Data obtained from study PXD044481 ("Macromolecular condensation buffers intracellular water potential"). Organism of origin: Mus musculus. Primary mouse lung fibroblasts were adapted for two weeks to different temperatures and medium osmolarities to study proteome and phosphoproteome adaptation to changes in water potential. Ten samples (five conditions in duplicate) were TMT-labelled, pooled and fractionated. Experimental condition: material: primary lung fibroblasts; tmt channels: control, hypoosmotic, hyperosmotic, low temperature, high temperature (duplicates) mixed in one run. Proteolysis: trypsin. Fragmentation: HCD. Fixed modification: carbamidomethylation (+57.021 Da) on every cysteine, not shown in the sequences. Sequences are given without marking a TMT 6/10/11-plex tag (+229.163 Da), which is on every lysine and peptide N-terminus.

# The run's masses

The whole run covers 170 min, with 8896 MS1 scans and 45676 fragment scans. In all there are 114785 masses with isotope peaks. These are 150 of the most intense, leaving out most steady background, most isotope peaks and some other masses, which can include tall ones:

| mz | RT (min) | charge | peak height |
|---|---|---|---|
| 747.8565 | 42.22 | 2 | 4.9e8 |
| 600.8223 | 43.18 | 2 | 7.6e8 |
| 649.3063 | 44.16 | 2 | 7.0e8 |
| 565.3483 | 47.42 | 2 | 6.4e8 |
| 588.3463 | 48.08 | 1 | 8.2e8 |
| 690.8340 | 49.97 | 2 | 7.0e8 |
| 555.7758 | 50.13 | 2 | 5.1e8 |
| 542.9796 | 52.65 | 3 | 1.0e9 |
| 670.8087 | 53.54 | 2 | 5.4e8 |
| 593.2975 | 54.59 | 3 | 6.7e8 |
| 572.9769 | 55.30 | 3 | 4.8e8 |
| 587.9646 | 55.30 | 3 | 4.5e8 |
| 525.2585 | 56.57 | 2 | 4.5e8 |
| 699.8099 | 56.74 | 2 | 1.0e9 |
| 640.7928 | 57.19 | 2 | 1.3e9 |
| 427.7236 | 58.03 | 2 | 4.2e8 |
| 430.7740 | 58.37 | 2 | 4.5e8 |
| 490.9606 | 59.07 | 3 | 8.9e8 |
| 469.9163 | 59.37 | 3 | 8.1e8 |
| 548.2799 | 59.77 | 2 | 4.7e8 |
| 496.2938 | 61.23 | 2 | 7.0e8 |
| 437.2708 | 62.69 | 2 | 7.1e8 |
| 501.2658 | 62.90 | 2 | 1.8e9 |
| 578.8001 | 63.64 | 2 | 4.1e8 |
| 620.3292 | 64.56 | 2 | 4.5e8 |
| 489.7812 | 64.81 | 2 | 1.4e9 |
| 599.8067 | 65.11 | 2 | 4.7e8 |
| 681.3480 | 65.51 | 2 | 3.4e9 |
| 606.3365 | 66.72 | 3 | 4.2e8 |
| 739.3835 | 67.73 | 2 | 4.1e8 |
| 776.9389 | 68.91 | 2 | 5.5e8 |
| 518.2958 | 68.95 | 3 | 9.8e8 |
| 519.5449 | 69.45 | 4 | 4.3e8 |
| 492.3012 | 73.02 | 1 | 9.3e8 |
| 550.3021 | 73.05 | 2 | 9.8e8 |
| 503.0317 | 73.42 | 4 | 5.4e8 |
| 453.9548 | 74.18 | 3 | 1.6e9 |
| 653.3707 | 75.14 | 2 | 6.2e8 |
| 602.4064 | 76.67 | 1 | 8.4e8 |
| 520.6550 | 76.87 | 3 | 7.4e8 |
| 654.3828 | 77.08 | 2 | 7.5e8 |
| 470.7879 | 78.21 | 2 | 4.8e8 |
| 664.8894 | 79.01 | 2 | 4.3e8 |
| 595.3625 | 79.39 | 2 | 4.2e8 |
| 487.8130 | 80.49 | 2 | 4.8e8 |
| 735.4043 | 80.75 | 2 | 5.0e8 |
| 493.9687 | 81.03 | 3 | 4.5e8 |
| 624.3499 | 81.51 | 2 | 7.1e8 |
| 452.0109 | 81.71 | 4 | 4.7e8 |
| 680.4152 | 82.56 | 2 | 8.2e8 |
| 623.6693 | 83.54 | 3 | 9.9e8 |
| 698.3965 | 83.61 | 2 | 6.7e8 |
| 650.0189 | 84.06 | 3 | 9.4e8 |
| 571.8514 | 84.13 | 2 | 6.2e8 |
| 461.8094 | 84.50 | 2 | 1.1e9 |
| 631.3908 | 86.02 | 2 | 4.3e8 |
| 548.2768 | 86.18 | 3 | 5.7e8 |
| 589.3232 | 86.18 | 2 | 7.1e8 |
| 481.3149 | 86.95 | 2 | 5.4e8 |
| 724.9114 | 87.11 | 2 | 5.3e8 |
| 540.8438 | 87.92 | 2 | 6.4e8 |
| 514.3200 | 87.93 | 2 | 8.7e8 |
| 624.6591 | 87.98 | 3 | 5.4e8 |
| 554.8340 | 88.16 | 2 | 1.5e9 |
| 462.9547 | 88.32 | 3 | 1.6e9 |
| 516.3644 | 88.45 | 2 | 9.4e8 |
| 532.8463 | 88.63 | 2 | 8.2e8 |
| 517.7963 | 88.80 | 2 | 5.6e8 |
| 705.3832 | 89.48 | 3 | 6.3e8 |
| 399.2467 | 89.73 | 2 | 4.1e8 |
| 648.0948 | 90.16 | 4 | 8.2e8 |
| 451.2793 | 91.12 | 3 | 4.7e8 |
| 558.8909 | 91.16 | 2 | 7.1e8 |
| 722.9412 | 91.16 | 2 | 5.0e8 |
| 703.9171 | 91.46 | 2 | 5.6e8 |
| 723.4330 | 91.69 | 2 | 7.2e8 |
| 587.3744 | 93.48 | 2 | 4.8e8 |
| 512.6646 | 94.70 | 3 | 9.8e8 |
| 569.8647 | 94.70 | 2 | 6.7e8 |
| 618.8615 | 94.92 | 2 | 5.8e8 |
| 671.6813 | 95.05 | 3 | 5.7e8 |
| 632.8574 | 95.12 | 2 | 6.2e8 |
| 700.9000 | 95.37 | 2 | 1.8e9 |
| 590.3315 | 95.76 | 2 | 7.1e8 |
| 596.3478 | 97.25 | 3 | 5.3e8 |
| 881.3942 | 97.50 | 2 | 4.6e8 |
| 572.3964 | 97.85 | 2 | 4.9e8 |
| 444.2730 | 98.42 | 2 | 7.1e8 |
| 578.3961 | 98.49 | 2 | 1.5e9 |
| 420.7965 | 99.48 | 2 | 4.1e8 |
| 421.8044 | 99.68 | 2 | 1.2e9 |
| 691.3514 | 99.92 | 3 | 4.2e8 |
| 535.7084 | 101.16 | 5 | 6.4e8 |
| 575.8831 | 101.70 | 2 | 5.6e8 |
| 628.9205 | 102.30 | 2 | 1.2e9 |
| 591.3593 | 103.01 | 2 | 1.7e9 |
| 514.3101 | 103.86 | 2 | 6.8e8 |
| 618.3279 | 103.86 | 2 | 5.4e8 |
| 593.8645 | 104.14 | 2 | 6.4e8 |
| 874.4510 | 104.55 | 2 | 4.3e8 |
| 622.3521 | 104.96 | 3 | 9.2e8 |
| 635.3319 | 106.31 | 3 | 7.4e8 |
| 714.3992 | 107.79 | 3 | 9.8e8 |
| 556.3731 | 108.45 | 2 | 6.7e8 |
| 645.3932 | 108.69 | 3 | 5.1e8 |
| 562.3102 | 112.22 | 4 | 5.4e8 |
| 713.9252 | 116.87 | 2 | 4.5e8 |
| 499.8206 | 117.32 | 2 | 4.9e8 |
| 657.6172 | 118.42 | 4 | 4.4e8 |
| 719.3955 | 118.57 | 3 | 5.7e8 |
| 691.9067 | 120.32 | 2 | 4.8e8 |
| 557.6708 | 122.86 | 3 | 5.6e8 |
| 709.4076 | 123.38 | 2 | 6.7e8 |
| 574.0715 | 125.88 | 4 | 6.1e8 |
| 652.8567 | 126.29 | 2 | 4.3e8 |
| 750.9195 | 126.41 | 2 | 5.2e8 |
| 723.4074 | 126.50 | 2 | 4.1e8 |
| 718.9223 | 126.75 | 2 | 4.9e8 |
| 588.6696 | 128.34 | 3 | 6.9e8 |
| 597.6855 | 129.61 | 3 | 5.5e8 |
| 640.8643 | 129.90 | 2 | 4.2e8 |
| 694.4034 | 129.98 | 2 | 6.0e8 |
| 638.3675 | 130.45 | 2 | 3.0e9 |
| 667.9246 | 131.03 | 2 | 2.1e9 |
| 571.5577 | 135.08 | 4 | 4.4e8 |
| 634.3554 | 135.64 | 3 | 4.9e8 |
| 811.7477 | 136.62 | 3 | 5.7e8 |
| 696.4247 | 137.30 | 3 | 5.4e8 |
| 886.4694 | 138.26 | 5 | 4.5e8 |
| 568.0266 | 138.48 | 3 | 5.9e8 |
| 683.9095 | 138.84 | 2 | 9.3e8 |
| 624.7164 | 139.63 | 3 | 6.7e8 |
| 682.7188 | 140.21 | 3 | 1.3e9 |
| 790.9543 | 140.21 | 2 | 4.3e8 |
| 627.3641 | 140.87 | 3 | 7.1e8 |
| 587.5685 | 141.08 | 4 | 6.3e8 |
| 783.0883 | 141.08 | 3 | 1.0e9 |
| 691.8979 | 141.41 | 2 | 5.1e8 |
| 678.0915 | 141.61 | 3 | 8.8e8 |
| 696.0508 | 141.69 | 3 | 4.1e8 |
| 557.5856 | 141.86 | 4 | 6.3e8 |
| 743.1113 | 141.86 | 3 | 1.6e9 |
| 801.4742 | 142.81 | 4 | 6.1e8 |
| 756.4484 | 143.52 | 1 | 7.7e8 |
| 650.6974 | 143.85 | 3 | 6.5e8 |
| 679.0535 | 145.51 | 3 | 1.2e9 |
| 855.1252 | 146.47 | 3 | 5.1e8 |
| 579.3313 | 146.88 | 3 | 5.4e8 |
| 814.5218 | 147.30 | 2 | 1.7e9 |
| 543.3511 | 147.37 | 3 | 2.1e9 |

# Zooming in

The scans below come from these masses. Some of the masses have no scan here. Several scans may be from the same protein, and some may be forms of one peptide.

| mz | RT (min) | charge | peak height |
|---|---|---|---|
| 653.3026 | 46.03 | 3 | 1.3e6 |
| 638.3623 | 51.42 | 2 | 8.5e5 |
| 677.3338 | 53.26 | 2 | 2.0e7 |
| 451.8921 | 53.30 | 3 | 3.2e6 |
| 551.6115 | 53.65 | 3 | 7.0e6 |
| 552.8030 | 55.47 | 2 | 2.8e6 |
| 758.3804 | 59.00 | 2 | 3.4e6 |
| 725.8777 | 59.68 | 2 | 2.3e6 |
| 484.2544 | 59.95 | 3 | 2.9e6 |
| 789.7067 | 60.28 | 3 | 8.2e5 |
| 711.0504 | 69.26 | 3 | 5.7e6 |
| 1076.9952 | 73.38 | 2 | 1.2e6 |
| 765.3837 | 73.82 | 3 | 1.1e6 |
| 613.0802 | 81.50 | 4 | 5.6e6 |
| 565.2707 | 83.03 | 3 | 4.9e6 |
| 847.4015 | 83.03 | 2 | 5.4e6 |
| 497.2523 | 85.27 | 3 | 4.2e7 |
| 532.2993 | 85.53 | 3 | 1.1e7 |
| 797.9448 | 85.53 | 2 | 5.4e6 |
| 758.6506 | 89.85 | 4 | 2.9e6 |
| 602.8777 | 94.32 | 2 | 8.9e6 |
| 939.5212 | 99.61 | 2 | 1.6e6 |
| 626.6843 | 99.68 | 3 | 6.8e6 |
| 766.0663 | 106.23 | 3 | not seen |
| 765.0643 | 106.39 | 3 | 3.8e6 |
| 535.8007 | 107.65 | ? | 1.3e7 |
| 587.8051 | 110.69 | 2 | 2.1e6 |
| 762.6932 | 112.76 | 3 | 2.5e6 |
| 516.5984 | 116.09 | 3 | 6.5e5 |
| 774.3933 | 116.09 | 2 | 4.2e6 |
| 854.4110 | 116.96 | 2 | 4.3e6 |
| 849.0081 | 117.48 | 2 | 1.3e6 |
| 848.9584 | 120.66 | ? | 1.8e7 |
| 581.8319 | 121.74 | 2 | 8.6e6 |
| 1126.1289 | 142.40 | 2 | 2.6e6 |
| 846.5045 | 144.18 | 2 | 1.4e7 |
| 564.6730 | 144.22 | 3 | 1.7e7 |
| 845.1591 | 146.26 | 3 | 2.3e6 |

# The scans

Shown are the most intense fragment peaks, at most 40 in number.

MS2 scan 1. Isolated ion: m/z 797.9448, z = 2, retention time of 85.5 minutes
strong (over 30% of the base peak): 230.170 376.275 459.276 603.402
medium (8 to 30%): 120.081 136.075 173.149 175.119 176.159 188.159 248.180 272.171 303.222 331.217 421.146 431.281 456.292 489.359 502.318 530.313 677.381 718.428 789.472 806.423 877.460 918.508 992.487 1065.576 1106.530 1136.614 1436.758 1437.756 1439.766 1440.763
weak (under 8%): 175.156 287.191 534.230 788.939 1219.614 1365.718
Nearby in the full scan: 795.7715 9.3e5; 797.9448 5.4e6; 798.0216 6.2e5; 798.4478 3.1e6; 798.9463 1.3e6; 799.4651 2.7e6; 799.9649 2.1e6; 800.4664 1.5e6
What each peak is:
- 120.08: F immonium
- 230.17: intact tag
- 303.22: a(1)
- 331.22: b(1)
- 376.28: y(1)
- 431.28: a(2)
- 459.28: b(2)
- 489.36: y(2)
- 502.32: a(3)
- 530.31: b(3)
- 603.40: y(3)
- 677.38: b(4)
- 718.43: y(4)
- 788.94: prec-H2O^2
- 789.47: y(5)
- 806.42: b(5)
- 877.46: b(6)
- 918.51: y(6)
- 992.49: b(7)
- 1065.58: y(7)
- 1106.53: b(8)
- 1136.61: y(8)
- 1219.61: b(9)
Candidate sequences:
1. TQAFEADNLK, 99%
Protein: Rho-associated protein kinase 1 (Rock1, P70335)

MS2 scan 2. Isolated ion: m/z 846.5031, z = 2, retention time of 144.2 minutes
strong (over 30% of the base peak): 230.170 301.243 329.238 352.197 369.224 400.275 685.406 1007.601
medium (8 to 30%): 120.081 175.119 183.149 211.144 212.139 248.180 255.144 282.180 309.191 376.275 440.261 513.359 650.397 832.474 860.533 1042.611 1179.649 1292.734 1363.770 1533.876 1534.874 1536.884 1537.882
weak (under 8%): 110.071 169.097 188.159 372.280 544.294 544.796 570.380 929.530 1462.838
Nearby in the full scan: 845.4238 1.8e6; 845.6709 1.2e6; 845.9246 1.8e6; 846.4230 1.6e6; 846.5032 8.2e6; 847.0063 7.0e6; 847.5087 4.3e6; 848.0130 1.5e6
What each peak is:
- 120.08: F immonium
- 169.10: internal AP
- 175.12: y(1)
- 183.15: internal PL-CO
- 211.14: internal PL
- 230.17: intact tag
- 255.14: y(2)-NH3
- 282.18: internal PLA
- 301.24: a(1)
- 329.24: b(1)
- 352.20: y(3)-NH3
- 369.22: y(3)
- 372.28: a(2)
- 400.28: b(2)
- 440.26: y(4)
- 513.36: b(3)
- 570.38: b(4)
- 650.40: y(6)
- 685.41: b(5)
- 832.47: b(6)
- 860.53: y(8)
- 929.53: b(7)
- 1007.60: y(9)
- 1042.61: b(8)
- 1179.65: y(11)
- 1292.73: y(12)
- 1363.77: y(13)
Candidate sequences:
1. VALGDFPLPLAPPR, 99%
Protein: Protein crumbs homolog 2 (Crb2, Q80YA8)

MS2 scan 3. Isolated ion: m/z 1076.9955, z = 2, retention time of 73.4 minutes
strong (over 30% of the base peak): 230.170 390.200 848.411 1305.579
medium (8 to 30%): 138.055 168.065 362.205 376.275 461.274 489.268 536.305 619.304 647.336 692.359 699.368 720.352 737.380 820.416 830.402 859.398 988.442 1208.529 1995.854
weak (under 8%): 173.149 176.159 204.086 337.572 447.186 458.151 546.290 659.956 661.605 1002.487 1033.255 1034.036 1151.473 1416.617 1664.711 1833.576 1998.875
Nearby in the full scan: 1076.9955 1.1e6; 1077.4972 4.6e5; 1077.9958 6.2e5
What each peak is: nothing assigned
Candidate sequences: not identified

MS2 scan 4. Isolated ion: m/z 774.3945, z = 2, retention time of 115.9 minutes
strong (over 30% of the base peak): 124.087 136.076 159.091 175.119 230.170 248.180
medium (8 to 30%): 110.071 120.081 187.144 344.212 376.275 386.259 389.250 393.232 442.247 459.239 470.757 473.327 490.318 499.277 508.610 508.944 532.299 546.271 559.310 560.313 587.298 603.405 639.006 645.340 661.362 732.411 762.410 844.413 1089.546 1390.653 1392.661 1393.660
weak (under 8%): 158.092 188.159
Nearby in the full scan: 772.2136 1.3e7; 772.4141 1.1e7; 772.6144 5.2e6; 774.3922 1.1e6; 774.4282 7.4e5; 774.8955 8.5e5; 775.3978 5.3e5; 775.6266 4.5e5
What each peak is:
- 158.09: y(1)-NH3
- 159.09: W immonium
- 175.12: y(1)
- 230.17: intact tag
- 344.21: b(1)
- 389.25: y(3)
- 459.24: b(2)
- 587.30: b(3)
- 844.41: b(5)
- 1089.55: y(8)
Candidate sequences:
1. NDQWAWETLR, 99%
Protein: Rho-associated protein kinase 1 (Rock1, P70335)

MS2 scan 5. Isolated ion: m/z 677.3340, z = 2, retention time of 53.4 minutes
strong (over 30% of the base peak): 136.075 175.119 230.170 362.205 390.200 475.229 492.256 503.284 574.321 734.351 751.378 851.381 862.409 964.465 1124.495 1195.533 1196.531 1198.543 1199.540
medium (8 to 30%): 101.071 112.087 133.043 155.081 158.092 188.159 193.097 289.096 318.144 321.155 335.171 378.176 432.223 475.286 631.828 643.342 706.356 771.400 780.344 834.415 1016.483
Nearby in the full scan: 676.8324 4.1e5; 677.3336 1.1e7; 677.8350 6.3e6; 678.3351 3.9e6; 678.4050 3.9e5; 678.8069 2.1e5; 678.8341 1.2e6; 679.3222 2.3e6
What each peak is:
- 101.07: Q immonium
- 112.09: R-NH3 immonium
- 133.04: C(cam) immonium
- 136.08: Y immonium
- 155.08: internal PG
- 158.09: y(1)-NH3
- 175.12: y(1)
- 230.17: intact tag
- 289.10: internal CQ
- 318.14: internal PGY
- 321.16: y(2)-NH3
- 362.21: a(1)
- 378.18: y(3)-NH3
- 390.20: b(1)
- 475.23: y(4)-NH3
- 475.29: a(2)
- 492.26: y(4)
- 503.28: b(2)
- 574.32: b(3)
- 706.36: a(4)
- 734.35: b(4)
- 780.34: y(6)
- 834.42: a(5)
- 851.38: y(7)
- 862.41: b(5)
- 964.47: y(8)
- 1016.48: b(7)
Candidate sequences:
1. CIACQPGYR, 99%
Protein: Latent-transforming growth factor beta-binding protein 3 (Ltbp3, Q61810)

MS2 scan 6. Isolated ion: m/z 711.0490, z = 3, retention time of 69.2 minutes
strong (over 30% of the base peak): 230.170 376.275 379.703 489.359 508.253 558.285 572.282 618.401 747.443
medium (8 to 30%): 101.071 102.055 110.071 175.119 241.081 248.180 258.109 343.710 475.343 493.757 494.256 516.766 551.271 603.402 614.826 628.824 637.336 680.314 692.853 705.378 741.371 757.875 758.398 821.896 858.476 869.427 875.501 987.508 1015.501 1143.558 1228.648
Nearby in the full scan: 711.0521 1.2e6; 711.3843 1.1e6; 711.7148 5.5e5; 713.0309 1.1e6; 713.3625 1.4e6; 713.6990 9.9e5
What each peak is:
- 101.07: Q immonium
- 102.06: E immonium
- 230.17: intact tag
- 258.11: internal QE
- 376.28: y(1)
- 379.70: b(4)^2
- 489.36: y(2)
- 508.25: b(6)^2
- 572.28: b(7)^2
- 618.40: y(3)
- 628.82: b(8)^2
- 692.85: b(9)^2
- 705.38: prec-NH3^3
- 741.37: b(4)-NH3
- 747.44: y(4)
- 758.40: b(4)
- 821.90: b(11)^2
- 858.48: y(5)-NH3
- 869.43: b(5)-NH3
- 875.50: y(5)
- 987.51: a(6)
- 1015.50: b(6)
- 1143.56: b(7)
Candidate sequences:
1. QREDQEQLQEEIK, 99%
Protein: A-kinase anchor protein 9 (Akap9, Q70FJ1)

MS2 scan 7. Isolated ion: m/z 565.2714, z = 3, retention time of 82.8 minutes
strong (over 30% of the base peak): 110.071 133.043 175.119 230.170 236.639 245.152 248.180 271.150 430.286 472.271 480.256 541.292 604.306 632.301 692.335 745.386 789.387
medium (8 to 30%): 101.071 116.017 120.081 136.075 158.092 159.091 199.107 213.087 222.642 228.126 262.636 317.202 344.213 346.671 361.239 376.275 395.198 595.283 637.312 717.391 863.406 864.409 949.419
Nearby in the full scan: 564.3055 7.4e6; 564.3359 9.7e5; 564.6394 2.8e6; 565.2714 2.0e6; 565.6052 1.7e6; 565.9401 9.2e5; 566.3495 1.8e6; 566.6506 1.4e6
What each peak is:
- 101.07: Q immonium
- 120.08: F immonium
- 133.04: C(cam) immonium
- 158.09: y(1)-NH3
- 175.12: y(1)
- 213.09: internal PD
- 230.17: intact tag
- 344.21: b(1)
- 346.67: y(6)^2
- 395.20: y(7)^2
- 472.27: b(2)
- 480.26: y(4)
- 595.28: y(5)
- 604.31: a(3)
- 632.30: b(3)
- 692.34: y(6)
- 717.39: a(4)
- 745.39: b(4)
- 789.39: y(7)
- 949.42: y(8)
Candidate sequences:
1. NQCLCPPDFTGR, 99%
Protein: Latent-transforming growth factor beta-binding protein 3 (Ltbp3, Q61810)

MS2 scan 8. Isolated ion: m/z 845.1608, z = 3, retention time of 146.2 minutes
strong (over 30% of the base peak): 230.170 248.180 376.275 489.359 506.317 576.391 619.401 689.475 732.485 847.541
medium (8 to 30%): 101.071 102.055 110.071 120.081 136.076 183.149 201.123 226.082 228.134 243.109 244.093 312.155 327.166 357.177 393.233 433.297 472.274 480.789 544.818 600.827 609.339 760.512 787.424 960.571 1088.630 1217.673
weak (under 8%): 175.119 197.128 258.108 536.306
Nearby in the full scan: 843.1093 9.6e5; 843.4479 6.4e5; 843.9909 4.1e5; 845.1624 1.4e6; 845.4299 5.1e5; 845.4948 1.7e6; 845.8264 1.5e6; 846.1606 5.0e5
What each peak is:
- 101.07: Q immonium
- 102.06: E immonium
- 136.08: Y immonium
- 201.12: internal LS
- 226.08: internal NE-H2O
- 228.13: internal LN
- 230.17: intact tag
- 243.11: internal NQ
- 244.09: internal NE
- 258.11: internal QE
- 357.18: internal ELN
- 376.28: y(1)
- 393.23: b(1)
- 489.36: y(2)
- 506.32: b(2)
- 576.39: y(3)
- 619.40: b(3)
- 689.48: y(4)
- 732.49: b(4)
- 760.51: y(5)
- 847.54: y(6)
- 960.57: b(6)
- 1088.63: b(7)
- 1217.67: b(8)
Candidate sequences:
1. YLLLNNQELNELSAISLK, 99%
Protein: Short transient receptor potential channel 4-associated protein (Trpc4ap, Q9JLV2)

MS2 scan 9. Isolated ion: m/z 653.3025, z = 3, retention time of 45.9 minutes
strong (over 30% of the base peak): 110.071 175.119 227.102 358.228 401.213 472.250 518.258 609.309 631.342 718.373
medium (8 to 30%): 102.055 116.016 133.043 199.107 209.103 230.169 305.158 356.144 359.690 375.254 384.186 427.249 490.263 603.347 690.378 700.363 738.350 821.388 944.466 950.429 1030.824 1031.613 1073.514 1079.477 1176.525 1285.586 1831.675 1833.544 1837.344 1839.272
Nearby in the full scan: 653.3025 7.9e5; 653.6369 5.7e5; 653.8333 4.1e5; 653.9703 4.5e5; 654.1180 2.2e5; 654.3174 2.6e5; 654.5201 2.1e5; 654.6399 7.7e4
What each peak is:
- 102.06: E immonium
- 110.07: H immonium
- 133.04: C(cam) immonium
- 175.12: y(1)
- 199.11: internal PE-CO
- 209.10: internal HA
- 227.10: internal PE
- 230.17: intact tag
- 305.16: y(5)^2
- 356.14: internal PEE
- 358.23: b(1)
- 384.19: y(3)-NH3
- 401.21: y(3)
- 472.25: y(4)
- 490.26: a(2)
- 518.26: b(2)
- 603.35: a(3)
- 609.31: y(5)
- 631.34: b(3)
- 690.38: a(4)
- 700.36: b(4)-H2O
- 718.37: b(4)
- 738.35: y(6)
- 821.39: y(7)-CH4SO
- 944.47: b(6)
- 950.43: y(8)-CH4SO
- 1073.51: b(7)
- 1079.48: y(9)-CH4SO
- 1176.53: y(10)-CH4SO
- 1285.59: b(9)-CH4SO
Candidate sequences:
1. QCLSPEEM[Oxidation]EHAPER, 99%
Protein: Latent-transforming growth factor beta-binding protein 3 (Ltbp3, Q61810)

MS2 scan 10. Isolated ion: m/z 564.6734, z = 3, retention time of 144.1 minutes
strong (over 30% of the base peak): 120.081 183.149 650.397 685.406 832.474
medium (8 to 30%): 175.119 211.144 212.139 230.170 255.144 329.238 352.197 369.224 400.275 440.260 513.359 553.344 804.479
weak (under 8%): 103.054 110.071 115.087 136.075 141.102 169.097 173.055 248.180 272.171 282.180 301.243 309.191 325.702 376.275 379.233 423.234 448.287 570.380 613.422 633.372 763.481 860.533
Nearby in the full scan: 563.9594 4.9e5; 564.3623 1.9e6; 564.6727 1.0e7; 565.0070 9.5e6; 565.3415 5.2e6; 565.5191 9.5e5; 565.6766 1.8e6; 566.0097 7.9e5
The same neutral mass as scan 2, in a different charge state and at about the same time. Recurring here: scan 2's b(4), b(5), b(6), y(1), y(3), y(4), y(6) and y(8).
What each peak is:
- 120.08: F immonium
- 141.10: internal AP-CO
- 169.10: internal AP
- 173.06: internal GD
- 175.12: y(1)
- 183.15: internal PL-CO
- 211.14: internal PL
- 230.17: intact tag
- 255.14: y(2)-NH3
- 272.17: y(2)
- 282.18: internal PLA
- 301.24: a(1)
- 325.70: y(6)^2
- 329.24: b(1)
- 352.20: y(3)-NH3
- 369.22: y(3)
- 379.23: internal PLAP
- 400.28: b(2)
- 423.23: y(4)-NH3
- 440.26: y(4)
- 513.36: b(3)
- 553.34: y(5)
- 570.38: b(4)
- 633.37: y(6)-NH3
- 650.40: y(6)
- 685.41: b(5)
- 763.48: y(7)
- 804.48: a(6)
- 832.47: b(6)
- 860.53: y(8)
Candidate sequences:
1. VALGDFPLPLAPPR, 99%
Protein: Protein crumbs homolog 2 (Crb2, Q80YA8)

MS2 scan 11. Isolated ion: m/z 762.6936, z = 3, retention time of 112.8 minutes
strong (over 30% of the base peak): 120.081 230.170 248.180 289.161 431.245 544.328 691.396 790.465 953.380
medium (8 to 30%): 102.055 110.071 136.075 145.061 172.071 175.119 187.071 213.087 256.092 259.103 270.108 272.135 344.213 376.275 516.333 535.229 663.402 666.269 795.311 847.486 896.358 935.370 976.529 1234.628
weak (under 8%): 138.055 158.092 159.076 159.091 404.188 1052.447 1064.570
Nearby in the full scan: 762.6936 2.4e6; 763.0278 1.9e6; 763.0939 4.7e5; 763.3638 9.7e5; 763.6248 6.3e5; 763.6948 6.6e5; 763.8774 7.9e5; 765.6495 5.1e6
What each peak is:
- 102.06: E immonium
- 120.08: F immonium
- 145.06: internal SG
- 158.09: y(1)-NH3
- 159.08: internal GT
- 172.07: internal GN
- 175.12: y(1)
- 187.07: internal GE
- 230.17: intact tag
- 259.10: internal SGN
- 272.14: y(2)-NH3
- 289.16: y(2)
- 344.21: b(1)
- 404.19: y(3)
- 431.25: b(2)
- 516.33: a(3)
- 535.23: y(4)
- 544.33: b(3)
- 663.40: a(4)
- 666.27: y(5)
- 691.40: b(4)
- 790.47: b(5)
- 795.31: y(6)
- 847.49: b(6)
- 896.36: y(7)
- 935.37: y(8)-H2O
- 953.38: y(8)
- 976.53: b(7)
- 1052.45: y(9)
- 1234.63: b(10)
Candidate sequences:
1. NSLFVGESGNVGTEMMDNR, 99%
Protein: Cell migration-inducing and hyaluronan-binding protein (Cemip, Q8BI06)

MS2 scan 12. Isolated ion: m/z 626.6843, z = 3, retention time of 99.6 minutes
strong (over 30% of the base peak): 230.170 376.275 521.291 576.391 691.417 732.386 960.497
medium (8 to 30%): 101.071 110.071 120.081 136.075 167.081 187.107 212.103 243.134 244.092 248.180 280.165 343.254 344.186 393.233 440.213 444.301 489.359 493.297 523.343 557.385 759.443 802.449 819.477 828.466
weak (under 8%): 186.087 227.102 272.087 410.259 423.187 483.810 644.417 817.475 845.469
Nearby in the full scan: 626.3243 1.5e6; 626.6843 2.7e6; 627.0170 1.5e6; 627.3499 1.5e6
What each peak is:
- 101.07: Q immonium
- 136.08: Y immonium
- 212.10: internal PN
- 230.17: intact tag
- 244.09: internal QD
- 376.28: y(1)
- 393.23: b(1)
- 440.21: internal PNID
- 489.36: y(2)
- 493.30: a(2)
- 521.29: b(2)
- 576.39: y(3)
- 691.42: y(4)
- 732.39: b(4)
- 802.45: y(5)-NH3
- 817.48: a(5)
- 819.48: y(5)
- 845.47: b(5)
- 960.50: b(6)
Candidate sequences:
1. YQPNIDVQDSIK, 99%
Protein: CD109 antigen (Cd109, Q8R422)

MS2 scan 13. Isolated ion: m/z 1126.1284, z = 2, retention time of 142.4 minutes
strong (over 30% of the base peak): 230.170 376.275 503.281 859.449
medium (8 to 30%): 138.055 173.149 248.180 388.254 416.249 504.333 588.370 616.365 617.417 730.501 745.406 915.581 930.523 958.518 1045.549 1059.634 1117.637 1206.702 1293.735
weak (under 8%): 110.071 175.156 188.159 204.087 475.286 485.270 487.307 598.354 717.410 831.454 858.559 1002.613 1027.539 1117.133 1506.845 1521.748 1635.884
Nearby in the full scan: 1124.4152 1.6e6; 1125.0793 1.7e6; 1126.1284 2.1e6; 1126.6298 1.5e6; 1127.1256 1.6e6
What each peak is:
- 230.17: intact tag
- 376.28: y(1)
- 388.25: a(1)
- 416.25: b(1)
- 475.29: a(2)
- 485.27: b(2)-H2O
- 487.31: y(2)-NH3
- 503.28: b(2)
- 504.33: y(2)
- 588.37: a(3)
- 598.35: b(3)-H2O
- 616.37: b(3)
- 617.42: y(3)
- 717.41: a(4)
- 730.50: y(4)
- 745.41: b(4)
- 831.45: a(5)
- 858.56: y(6)
- 859.45: b(5)
- 915.58: y(7)
- 930.52: a(6)
- 958.52: b(6)
- 1002.61: y(8)
- 1027.54: b(7)-H2O
- 1045.55: b(7)
- 1059.63: y(9)
- 1206.70: y(10)
- 1293.74: y(11)
- 1506.85: y(13)
- 1521.75: b(13)
- 1635.88: y(14)
Candidate sequences:
1. WSIENVSFGSGGALLQK, 99%
Protein: Nicotinamide phosphoribosyltransferase (Nampt, Q99KQ4)

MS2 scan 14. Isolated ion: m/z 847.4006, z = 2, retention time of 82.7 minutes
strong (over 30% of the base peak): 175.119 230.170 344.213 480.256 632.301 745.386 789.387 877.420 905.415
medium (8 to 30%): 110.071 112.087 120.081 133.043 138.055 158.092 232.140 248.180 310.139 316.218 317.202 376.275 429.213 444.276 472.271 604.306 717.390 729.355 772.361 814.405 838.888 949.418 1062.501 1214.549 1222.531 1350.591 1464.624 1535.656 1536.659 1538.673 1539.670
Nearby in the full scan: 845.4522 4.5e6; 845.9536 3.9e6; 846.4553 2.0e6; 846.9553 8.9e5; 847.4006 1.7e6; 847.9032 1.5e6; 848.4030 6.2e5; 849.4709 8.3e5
The same neutral mass as scan 7, in a different charge state and at about the same time. Shared peaks include scan 7's b(1), b(2), b(3), b(4), y(1), y(4), y(7) and y(8).
What each peak is:
- 112.09: R-NH3 immonium
- 120.08: F immonium
- 133.04: C(cam) immonium
- 158.09: y(1)-NH3
- 175.12: y(1)
- 230.17: intact tag
- 232.14: y(2)
- 310.14: internal PPD
- 316.22: a(1)
- 344.21: b(1)
- 444.28: a(2)
- 472.27: b(2)
- 480.26: y(4)
- 604.31: a(3)
- 632.30: b(3)
- 717.39: a(4)
- 745.39: b(4)
- 772.36: y(7)-NH3
- 789.39: y(7)
- 838.89: prec-NH3^2
- 877.42: a(5)
- 905.42: b(5)
- 949.42: y(8)
- 1062.50: y(9)
- 1214.55: b(8)
- 1222.53: y(10)
- 1350.59: y(11)
Candidate sequences:
1. NQCLCPPDFTGR, 99%
Protein: Latent-transforming growth factor beta-binding protein 3 (Ltbp3, Q61810)

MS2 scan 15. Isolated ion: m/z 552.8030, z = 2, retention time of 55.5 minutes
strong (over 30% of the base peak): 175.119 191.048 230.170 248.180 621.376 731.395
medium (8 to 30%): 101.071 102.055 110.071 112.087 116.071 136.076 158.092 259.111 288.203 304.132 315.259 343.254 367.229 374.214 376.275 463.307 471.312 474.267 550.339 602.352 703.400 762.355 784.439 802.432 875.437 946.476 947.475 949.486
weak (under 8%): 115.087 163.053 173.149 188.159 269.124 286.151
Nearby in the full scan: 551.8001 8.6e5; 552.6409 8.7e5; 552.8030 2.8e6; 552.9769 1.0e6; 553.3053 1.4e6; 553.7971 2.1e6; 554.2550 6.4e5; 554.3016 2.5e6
What each peak is:
- 101.07: Q immonium
- 102.06: E immonium
- 112.09: R-NH3 immonium
- 158.09: y(1)-NH3
- 175.12: y(1)
- 230.17: intact tag
- 286.15: y(2)-NH3
- 315.26: a(1)
- 343.25: b(1)
- 374.21: y(3)
- 471.31: b(2)
- 602.35: b(3)
- 703.40: a(4)
- 731.40: b(4)
- 762.36: y(6)
- 802.43: b(5)
Candidate sequences:
1. LQMEAQR, 99%
Protein: A-kinase anchor protein 9 (Akap9, Q70FJ1)

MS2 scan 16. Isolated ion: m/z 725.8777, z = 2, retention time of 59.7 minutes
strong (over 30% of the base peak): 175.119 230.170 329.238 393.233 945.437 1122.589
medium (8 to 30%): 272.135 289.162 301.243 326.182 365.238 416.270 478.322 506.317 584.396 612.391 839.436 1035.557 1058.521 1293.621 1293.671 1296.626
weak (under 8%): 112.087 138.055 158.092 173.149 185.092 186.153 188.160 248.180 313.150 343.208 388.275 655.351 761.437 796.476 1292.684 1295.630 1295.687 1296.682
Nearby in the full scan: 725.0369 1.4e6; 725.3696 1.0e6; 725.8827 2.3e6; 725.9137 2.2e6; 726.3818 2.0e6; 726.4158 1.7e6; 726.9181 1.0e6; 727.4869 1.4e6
What each peak is:
- 112.09: R-NH3 immonium
- 158.09: y(1)-NH3
- 175.12: y(1)
- 230.17: intact tag
- 272.14: y(2)-NH3
- 289.16: y(2)
- 365.24: a(1)
- 393.23: b(1)
- 478.32: a(2)
- 506.32: b(2)
- 761.44: b(5)
- 945.44: y(9)
- 1058.52: y(10)
Candidate sequences:
1. YLPSANASENR, 99%
Protein: Rho-associated protein kinase 1 (Rock1, P70335)

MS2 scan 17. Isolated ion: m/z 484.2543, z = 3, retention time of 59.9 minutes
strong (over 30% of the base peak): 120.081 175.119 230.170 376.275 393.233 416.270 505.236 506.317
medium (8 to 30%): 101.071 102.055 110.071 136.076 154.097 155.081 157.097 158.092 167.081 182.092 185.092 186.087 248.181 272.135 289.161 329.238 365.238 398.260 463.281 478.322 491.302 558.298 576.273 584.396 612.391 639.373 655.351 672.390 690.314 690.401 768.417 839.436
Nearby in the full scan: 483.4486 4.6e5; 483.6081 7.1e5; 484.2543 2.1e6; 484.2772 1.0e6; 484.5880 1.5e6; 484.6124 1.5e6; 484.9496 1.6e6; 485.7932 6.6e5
The same neutral mass as scan 16, at another charge and at about the same time. Recurring here: that scan's b(1), b(2), y(1) and y(2).
What each peak is:
- 102.06: E immonium
- 136.08: Y immonium
- 157.10: internal PS-CO
- 158.09: y(1)-NH3
- 167.08: internal PS-H2O
- 175.12: y(1)
- 185.09: internal PS
- 186.09: internal AN
- 230.17: intact tag
- 272.14: y(2)-NH3
- 289.16: y(2)
- 365.24: a(1)
- 393.23: b(1)
- 478.32: a(2)
- 505.24: y(4)
- 506.32: b(2)
- 576.27: y(5)
- 672.39: b(4)-H2O
- 690.31: y(6)
- 690.40: b(4)
Candidate sequences:
1. YLPSANASENR, 99%
Protein: Rho-associated protein kinase 1 (Rock1, P70335)

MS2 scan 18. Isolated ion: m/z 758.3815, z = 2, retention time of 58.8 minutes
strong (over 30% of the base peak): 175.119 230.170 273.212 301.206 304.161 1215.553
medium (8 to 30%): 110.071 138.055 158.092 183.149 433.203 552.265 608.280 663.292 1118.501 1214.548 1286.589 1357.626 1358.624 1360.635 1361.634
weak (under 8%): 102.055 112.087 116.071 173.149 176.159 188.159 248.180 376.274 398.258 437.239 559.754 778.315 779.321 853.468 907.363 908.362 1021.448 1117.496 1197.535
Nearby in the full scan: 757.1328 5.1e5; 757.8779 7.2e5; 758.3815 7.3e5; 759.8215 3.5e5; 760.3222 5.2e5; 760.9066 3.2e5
What each peak is:
- 102.06: E immonium
- 112.09: R-NH3 immonium
- 158.09: y(1)-NH3
- 175.12: y(1)
- 230.17: intact tag
- 273.21: a(1)
- 301.21: b(1)
- 304.16: y(2)
- 398.26: b(2)
- 433.20: y(3)
- 437.24: internal PPLE
- 552.27: internal PPLED
- 663.29: y(5)
- 778.32: y(6)
- 779.32: y(6) isotope
- 907.36: y(7)
- 908.36: y(7) isotope
- 1117.50: y(9)
- 1118.50: y(9) isotope
- 1214.55: y(10)
- 1215.55: y(10) isotope
Candidate sequences:
1. APPLEDTEEER picked at isotope +1, 99%
Protein: Latent-transforming growth factor beta-binding protein 3 (Ltbp3, Q61810)

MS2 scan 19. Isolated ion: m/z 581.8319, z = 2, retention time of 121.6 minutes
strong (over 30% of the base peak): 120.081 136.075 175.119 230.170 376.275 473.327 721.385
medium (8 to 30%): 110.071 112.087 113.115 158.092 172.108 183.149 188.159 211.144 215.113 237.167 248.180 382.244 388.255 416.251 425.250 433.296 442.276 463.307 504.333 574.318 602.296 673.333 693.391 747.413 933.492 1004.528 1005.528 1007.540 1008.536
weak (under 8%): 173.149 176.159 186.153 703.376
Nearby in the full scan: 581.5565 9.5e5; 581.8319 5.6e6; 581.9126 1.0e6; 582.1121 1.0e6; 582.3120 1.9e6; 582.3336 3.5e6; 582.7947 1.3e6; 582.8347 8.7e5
What each peak is:
- 112.09: R-NH3 immonium
- 120.08: F immonium
- 158.09: y(1)-NH3
- 175.12: y(1)
- 215.11: y(2)-NH3
- 230.17: intact tag
- 388.26: a(1)
- 416.25: b(1)
- 425.25: y(4)-NH3
- 442.28: y(4)
- 574.32: b(3)
- 693.39: a(4)
- 703.38: b(4)-H2O
- 721.39: b(4)
- 747.41: y(7)
Candidate sequences:
1. WGTFPLGR, 99%
Protein: Ribosomal biogenesis protein LAS1L (Las1l, A2BE28)

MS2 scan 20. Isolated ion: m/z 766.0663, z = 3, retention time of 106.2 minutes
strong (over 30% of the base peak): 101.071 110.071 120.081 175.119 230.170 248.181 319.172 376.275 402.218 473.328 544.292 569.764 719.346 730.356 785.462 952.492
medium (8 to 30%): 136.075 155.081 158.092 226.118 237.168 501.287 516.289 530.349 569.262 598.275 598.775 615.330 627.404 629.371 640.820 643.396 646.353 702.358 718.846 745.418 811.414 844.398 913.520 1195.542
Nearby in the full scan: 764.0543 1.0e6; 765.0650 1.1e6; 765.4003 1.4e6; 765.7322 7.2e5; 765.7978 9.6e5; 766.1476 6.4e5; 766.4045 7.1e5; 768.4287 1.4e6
What each peak is:
- 101.07: Q immonium
- 136.08: Y immonium
- 158.09: y(1)-NH3
- 175.12: y(1)
- 230.17: intact tag
- 319.17: y(3)
- 569.26: b(7)^2
- 569.76: b(7)^2 isotope
- 646.35: y(6)
- 745.42: y(7)
Candidate sequences:
1. RYPCSEDGIQIVVIDGSR picked at isotope +3, 85%
2. another sequence or form, 15%
Protein: Cell migration-inducing and hyaluronan-binding protein (Cemip, Q8BI06)

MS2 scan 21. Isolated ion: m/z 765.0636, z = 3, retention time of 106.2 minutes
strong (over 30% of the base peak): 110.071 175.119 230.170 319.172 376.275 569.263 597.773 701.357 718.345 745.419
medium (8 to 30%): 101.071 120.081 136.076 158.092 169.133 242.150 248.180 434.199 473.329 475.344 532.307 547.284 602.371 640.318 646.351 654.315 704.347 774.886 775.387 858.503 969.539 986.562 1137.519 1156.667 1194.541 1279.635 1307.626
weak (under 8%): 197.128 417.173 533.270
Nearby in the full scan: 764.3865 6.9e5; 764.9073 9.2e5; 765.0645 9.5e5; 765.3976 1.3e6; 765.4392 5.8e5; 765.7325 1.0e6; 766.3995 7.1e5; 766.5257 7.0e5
What each peak is:
- 101.07: Q immonium
- 136.08: Y immonium
- 158.09: y(1)-NH3
- 175.12: y(1)
- 230.17: intact tag
- 242.15: internal IQ
- 319.17: y(3)
- 417.17: y(4)-NH3
- 434.20: y(4)
- 532.31: b(2)-NH3
- 547.28: y(5)
- 569.26: b(7)^2
- 597.77: b(8)^2
- 646.35: y(6)
- 654.32: b(9)^2
- 718.35: b(10)^2
- 745.42: y(7)
- 774.89: b(11)^2
- 775.39: b(11)^2 isotope
- 858.50: y(8)
- 969.54: y(9)-NH3
- 986.56: y(9)
- 1137.52: b(7)
- 1156.67: y(11)
- 1194.54: b(8)
- 1279.64: a(9)
- 1307.63: b(9)
Candidate sequences:
1. RYPCSEDGIQIVVIDGSR, 99%
Protein: Cell migration-inducing and hyaluronan-binding protein (Cemip, Q8BI06)

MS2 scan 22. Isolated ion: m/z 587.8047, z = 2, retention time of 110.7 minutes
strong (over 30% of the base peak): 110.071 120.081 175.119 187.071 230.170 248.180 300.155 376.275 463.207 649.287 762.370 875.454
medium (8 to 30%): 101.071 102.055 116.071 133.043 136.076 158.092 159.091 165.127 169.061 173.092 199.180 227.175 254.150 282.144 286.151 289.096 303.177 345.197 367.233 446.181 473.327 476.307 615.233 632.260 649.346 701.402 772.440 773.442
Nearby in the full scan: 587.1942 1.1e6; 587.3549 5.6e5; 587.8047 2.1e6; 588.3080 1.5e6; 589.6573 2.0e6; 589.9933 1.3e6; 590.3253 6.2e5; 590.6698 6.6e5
What each peak is: nothing assigned
Candidate sequences: no peptide assigned

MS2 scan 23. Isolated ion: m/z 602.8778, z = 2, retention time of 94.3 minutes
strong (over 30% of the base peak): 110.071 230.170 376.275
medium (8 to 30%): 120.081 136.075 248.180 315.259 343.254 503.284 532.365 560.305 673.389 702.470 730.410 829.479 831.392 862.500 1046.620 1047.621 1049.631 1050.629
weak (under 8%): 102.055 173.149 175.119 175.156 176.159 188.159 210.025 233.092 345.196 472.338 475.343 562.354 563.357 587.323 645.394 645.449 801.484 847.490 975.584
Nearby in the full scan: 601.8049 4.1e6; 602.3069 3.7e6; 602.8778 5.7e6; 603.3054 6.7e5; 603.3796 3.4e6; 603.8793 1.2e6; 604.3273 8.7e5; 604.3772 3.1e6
What each peak is:
- 230.17: intact tag
- 315.26: a(1)
- 343.25: b(1)
- 376.28: y(1)
- 475.34: y(2)
- 503.28: b(2)
- 532.37: y(3)
- 560.31: b(3)
- 645.39: a(4)
- 645.45: y(4)
- 673.39: b(4)
- 702.47: y(5)
- 730.41: b(5)
- 801.48: a(6)
- 829.48: b(6)
- 862.50: y(6)
Candidate sequences:
1. ICGLGVK, 99%
Protein: Gamma-taxilin (Txlng, Q8BHN1)

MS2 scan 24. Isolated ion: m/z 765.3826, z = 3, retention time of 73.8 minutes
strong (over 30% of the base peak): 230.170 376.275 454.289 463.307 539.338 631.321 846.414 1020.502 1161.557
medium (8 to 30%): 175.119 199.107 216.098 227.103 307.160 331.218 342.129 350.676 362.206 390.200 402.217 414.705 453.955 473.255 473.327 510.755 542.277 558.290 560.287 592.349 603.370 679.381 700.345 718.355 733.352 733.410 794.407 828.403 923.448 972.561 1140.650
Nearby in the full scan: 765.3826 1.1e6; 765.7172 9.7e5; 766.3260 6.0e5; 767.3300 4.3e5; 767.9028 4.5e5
What each peak is:
- 199.11: internal PE-CO
- 216.10: internal SQ
- 227.10: internal PE
- 230.17: intact tag
- 342.13: internal PED
- 376.28: y(1)
- 402.22: b(2)
- 463.31: y(2)
- 473.26: b(3)
- 510.76: y(7)^2
- 542.28: b(4)-H2O
- 558.29: y(8)-H2O^2
- 560.29: b(4)
- 592.35: y(3)
- 631.32: b(5)
- 679.38: y(4)
- 700.35: b(6)-H2O
- 718.36: b(6)
- 794.41: y(5)
- 828.40: b(7)-H2O
- 846.41: b(7)
- 923.45: y(6)
- 1020.50: y(7)
- 1161.56: b(10)
Candidate sequences:
1. GDASASQVTDIPEDSESK, 99%
Protein: ATPase family AAA domain-containing protein 2 (Atad2, Q8CDM1)

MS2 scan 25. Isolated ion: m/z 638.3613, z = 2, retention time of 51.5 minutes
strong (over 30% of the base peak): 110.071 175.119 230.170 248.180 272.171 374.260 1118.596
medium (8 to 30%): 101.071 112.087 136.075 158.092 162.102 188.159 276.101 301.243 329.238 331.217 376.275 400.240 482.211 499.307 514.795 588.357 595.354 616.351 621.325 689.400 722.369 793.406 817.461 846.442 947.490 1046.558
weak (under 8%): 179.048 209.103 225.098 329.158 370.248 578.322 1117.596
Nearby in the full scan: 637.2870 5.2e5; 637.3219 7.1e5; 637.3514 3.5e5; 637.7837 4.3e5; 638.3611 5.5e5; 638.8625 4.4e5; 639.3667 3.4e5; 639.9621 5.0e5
What each peak is:
- 101.07: Q immonium
- 112.09: R-NH3 immonium
- 158.09: y(1)-NH3
- 175.12: y(1)
- 230.17: intact tag
- 301.24: a(1)
- 329.16: y(3)-NH3
- 329.24: b(1)
- 499.31: b(3)-H2O
- 588.36: b(4)
- 689.40: b(5)
- 817.46: b(6)
- 846.44: y(8)
- 947.49: y(9)
Candidate sequences:
1. VTSATQLNGR, 99%
Protein: Protein LSM14 homolog B (Lsm14b, Q8CGC4)

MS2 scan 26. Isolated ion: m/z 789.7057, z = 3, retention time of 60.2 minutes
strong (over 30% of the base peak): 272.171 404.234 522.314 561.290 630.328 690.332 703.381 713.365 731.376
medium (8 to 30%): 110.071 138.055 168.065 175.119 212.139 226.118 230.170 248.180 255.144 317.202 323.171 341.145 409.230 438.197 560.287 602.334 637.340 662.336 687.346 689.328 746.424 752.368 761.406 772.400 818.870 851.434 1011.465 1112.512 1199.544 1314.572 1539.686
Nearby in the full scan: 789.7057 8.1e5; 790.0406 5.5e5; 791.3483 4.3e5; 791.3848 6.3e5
What each peak is:
- 110.07: H immonium
- 175.12: y(1)
- 226.12: internal PQ
- 230.17: intact tag
- 255.14: y(2)-NH3
- 272.17: y(2)
- 317.20: b(1)
- 323.17: internal PPQ
- 341.15: internal PQD
- 404.23: b(2)
- 409.23: y(3)
- 438.20: internal PPQD
- 522.31: y(4)
- 602.33: a(4)
- 630.33: b(4)
- 637.34: y(5)
- 703.38: a(5)
- 713.37: b(5)-H2O
- 731.38: b(5)
- 752.37: y(6)
- 818.87: y(14)^2
- 851.43: y(7)
- 1011.47: y(8)
- 1112.51: y(9)
- 1199.54: y(10)
- 1314.57: y(11)
- 1539.69: y(13)
Candidate sequences:
1. SSPETPPQDSTCVDDIHPR, 99%
Protein: Phosphatidylinositide phosphatase SAC2 (Inpp5f, Q8CDA1)

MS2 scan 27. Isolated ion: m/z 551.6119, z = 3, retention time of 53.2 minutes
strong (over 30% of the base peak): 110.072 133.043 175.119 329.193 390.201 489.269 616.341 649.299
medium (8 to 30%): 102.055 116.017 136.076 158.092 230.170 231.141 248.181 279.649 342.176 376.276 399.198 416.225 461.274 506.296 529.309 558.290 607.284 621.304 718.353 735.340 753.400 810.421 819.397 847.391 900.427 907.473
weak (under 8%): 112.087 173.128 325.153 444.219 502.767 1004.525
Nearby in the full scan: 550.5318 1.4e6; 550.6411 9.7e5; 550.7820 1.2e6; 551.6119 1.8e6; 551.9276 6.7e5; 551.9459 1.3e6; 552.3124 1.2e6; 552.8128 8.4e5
What each peak is:
- 110.07: H immonium
- 112.09: R-NH3 immonium
- 133.04: C(cam) immonium
- 158.09: y(1)-NH3
- 175.12: y(1)
- 230.17: intact tag
- 342.18: y(3)-NH3
- 390.20: b(1)
- 399.20: y(4)-NH3
- 416.23: y(4)
- 461.27: a(2)
- 489.27: b(2)
- 502.77: y(10)^2
- 529.31: y(5)
- 616.34: y(6)
- 621.30: a(3)
- 649.30: b(3)
- 753.40: y(7)
- 810.42: y(8)
- 900.43: b(6)
- 907.47: y(9)
- 1004.53: y(10)
Candidate sequences:
1. CVCPPGHSLGPSR, 99%
Protein: Latent-transforming growth factor beta-binding protein 3 (Ltbp3, Q61810)

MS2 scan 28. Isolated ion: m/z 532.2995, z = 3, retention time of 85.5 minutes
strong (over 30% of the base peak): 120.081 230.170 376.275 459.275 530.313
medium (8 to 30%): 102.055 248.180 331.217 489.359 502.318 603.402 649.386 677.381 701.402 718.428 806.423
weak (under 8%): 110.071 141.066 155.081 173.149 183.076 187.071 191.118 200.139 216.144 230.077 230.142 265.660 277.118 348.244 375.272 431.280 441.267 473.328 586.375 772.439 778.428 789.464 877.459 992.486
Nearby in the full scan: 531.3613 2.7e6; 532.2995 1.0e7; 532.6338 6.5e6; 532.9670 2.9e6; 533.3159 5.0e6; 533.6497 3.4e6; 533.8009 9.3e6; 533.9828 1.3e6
Same neutral mass as scan 1, in a different charge state and at about the same time. Shared peaks include that scan's b(5), b(6), b(7), y(1), y(2), y(3), y(4) and y(5).
What each peak is:
- 102.06: E immonium
- 120.08: F immonium
- 187.07: internal AD
- 230.08: internal DN
- 230.17: intact tag
- 277.12: internal FE
- 331.22: b(1)
- 376.28: y(1)
- 431.28: a(2)
- 441.27: b(2)-H2O
- 459.28: b(2)
- 489.36: y(2)
- 502.32: a(3)
- 530.31: b(3)
- 586.38: y(3)-NH3
- 603.40: y(3)
- 649.39: a(4)
- 677.38: b(4)
- 701.40: y(4)-NH3
- 718.43: y(4)
- 772.44: y(5)-NH3
- 778.43: a(5)
- 789.46: y(5)
- 806.42: b(5)
- 877.46: b(6)
- 992.49: b(7)
Candidate sequences:
1. TQAFEADNLK, 99%
Protein: Rho-associated protein kinase 1 (Rock1, P70335)

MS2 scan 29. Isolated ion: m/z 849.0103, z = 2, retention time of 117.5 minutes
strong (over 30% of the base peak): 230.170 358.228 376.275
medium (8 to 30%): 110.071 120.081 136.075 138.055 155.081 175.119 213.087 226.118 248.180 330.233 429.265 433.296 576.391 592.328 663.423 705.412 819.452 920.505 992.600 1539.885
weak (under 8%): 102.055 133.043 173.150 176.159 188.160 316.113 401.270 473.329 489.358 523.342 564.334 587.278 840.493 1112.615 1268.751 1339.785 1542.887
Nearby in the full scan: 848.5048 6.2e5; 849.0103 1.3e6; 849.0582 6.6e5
What each peak is:
- 136.08: Y immonium
- 230.17: intact tag
- 330.23: a(1)
- 358.23: b(1)
- 376.28: y(1)
- 401.27: a(2)
- 429.27: b(2)
- 489.36: y(2)
- 564.33: a(3)
- 576.39: y(3)
- 592.33: b(3)
- 663.42: y(4)
- 705.41: b(4)
- 819.45: b(5)
- 920.51: b(6)
Candidate sequences:
1. QAYLNTISSLK picked at isotope +1, 99%
Protein: A-kinase anchor protein 9 (Akap9, Q70FJ1)

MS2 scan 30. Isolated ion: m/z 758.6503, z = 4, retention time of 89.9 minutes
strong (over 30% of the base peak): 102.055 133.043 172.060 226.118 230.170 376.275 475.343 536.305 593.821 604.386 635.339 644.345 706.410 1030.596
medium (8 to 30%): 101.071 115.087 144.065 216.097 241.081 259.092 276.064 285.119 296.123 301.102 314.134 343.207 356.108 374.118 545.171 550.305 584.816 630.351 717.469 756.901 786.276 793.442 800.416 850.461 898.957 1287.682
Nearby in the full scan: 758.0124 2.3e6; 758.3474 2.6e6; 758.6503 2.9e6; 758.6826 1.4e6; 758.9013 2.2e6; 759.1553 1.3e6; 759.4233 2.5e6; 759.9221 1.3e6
What each peak is:
- 101.07: Q immonium
- 102.06: E immonium
- 133.04: C(cam) immonium
- 216.10: internal QS
- 226.12: internal PQ
- 230.17: intact tag
- 296.12: internal PSE-H2O
- 314.13: internal PSE
- 376.28: y(1)
- 475.34: y(2)
- 550.31: b(9)^2
- 584.82: b(10)-H2O^2
- 593.82: b(10)^2
- 604.39: y(3)
- 635.34: b(11)-H2O^2
- 644.35: b(11)^2
- 717.47: y(4)
- 756.90: b(13)^2
- 800.42: b(14)^2
- 1030.60: y(7)
- 1287.68: b(11)
Candidate sequences:
1. VRPSTGNSASTPQSQCLPSEIEVK picked at isotope +1, 90%

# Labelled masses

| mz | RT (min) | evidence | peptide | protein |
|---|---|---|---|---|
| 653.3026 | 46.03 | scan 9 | QCLSPEEM[Oxidation]EHAPER | Ltbp3 |
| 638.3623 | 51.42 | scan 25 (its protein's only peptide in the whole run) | VTSATQLNGR | Lsm14b (rests on one peptide) |
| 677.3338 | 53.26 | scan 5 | CIACQPGYR | Ltbp3 |
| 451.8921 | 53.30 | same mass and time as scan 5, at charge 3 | CIACQPGYR | Ltbp3 |
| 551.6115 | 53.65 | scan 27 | CVCPPGHSLGPSR | Ltbp3 |
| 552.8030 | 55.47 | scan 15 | LQMEAQR | Akap9 |
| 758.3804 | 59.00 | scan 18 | APPLEDTEEER picked at isotope +1 | Ltbp3 |
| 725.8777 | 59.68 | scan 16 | YLPSANASENR | Rock1 |
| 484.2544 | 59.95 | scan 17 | YLPSANASENR | Rock1 |
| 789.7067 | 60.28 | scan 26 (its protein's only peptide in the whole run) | SSPETPPQDSTCVDDIHPR | Inpp5f (rests on one peptide) |
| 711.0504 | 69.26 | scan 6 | QREDQEQLQEEIK | Akap9 |
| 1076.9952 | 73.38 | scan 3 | unknown | - |
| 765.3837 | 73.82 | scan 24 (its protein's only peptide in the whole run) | GDASASQVTDIPEDSESK | Atad2 (rests on one peptide) |
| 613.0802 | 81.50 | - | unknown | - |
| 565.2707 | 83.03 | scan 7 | NQCLCPPDFTGR | Ltbp3 |
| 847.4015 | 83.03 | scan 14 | NQCLCPPDFTGR | Ltbp3 |
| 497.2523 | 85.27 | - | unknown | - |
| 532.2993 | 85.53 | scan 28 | TQAFEADNLK | Rock1 |
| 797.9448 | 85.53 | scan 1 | TQAFEADNLK | Rock1 |
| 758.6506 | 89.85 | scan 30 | VRPSTGNSASTPQSQCLPSEIEVK picked at isotope +1 | - |
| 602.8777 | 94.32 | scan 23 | ICGLGVK | Txlng |
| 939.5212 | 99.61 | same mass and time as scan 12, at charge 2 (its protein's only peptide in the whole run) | YQPNIDVQDSIK | Cd109 (rests on one peptide) |
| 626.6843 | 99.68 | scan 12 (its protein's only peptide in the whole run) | YQPNIDVQDSIK | Cd109 (rests on one peptide) |
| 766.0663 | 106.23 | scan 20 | RYPCSEDGIQIVVIDGSR picked at isotope +3 | Cemip |
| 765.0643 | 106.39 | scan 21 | RYPCSEDGIQIVVIDGSR | Cemip |
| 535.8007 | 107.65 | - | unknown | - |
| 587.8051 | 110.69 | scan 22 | unknown | - |
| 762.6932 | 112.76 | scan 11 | NSLFVGESGNVGTEMMDNR | Cemip |
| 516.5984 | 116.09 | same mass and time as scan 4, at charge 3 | NDQWAWETLR | Rock1 |
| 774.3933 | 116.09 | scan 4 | NDQWAWETLR | Rock1 |
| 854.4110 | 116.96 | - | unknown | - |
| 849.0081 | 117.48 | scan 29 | QAYLNTISSLK picked at isotope +1 | Akap9 |
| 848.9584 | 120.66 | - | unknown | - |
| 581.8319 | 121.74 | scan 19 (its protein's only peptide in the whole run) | WGTFPLGR | Las1l (rests on one peptide) |
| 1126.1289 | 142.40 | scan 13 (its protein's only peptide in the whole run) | WSIENVSFGSGGALLQK | Nampt (rests on one peptide) |
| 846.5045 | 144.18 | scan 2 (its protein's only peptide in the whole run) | VALGDFPLPLAPPR | Crb2 (rests on one peptide) |
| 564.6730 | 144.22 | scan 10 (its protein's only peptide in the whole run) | VALGDFPLPLAPPR | Crb2 (rests on one peptide) |
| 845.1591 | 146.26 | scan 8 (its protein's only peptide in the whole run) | YLLLNNQELNELSAISLK | Trpc4ap (rests on one peptide) |

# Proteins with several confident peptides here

- Scans 1, 4, 16, 17 and 28: 3 peptides of Rho-associated protein kinase 1 (Rock1, P70335). These scans cover residues 340-349, 405-415 and 792-801 of its 1354 residues.
- Scans 5, 7, 9, 14, 18 and 27: 5 peptides of Latent-transforming growth factor beta-binding protein 3 (Ltbp3, Q61810). These scans cover residues 124-135, 376-388, 497-507, 724-732 and 1071-1084 of its 1253 residues.
- Scans 6, 15 and 29: 3 peptides of A-kinase anchor protein 9 (Akap9, Q70FJ1). These scans cover residues 1076-1082, 1580-1592 and 2882-2892 of its 3797 residues.
- Scans 11, 20 and 21: 2 peptides of Cell migration-inducing and hyaluronan-binding protein (Cemip, Q8BI06). These scans cover residues 835-853 and 1238-1255 of its 1361 residues.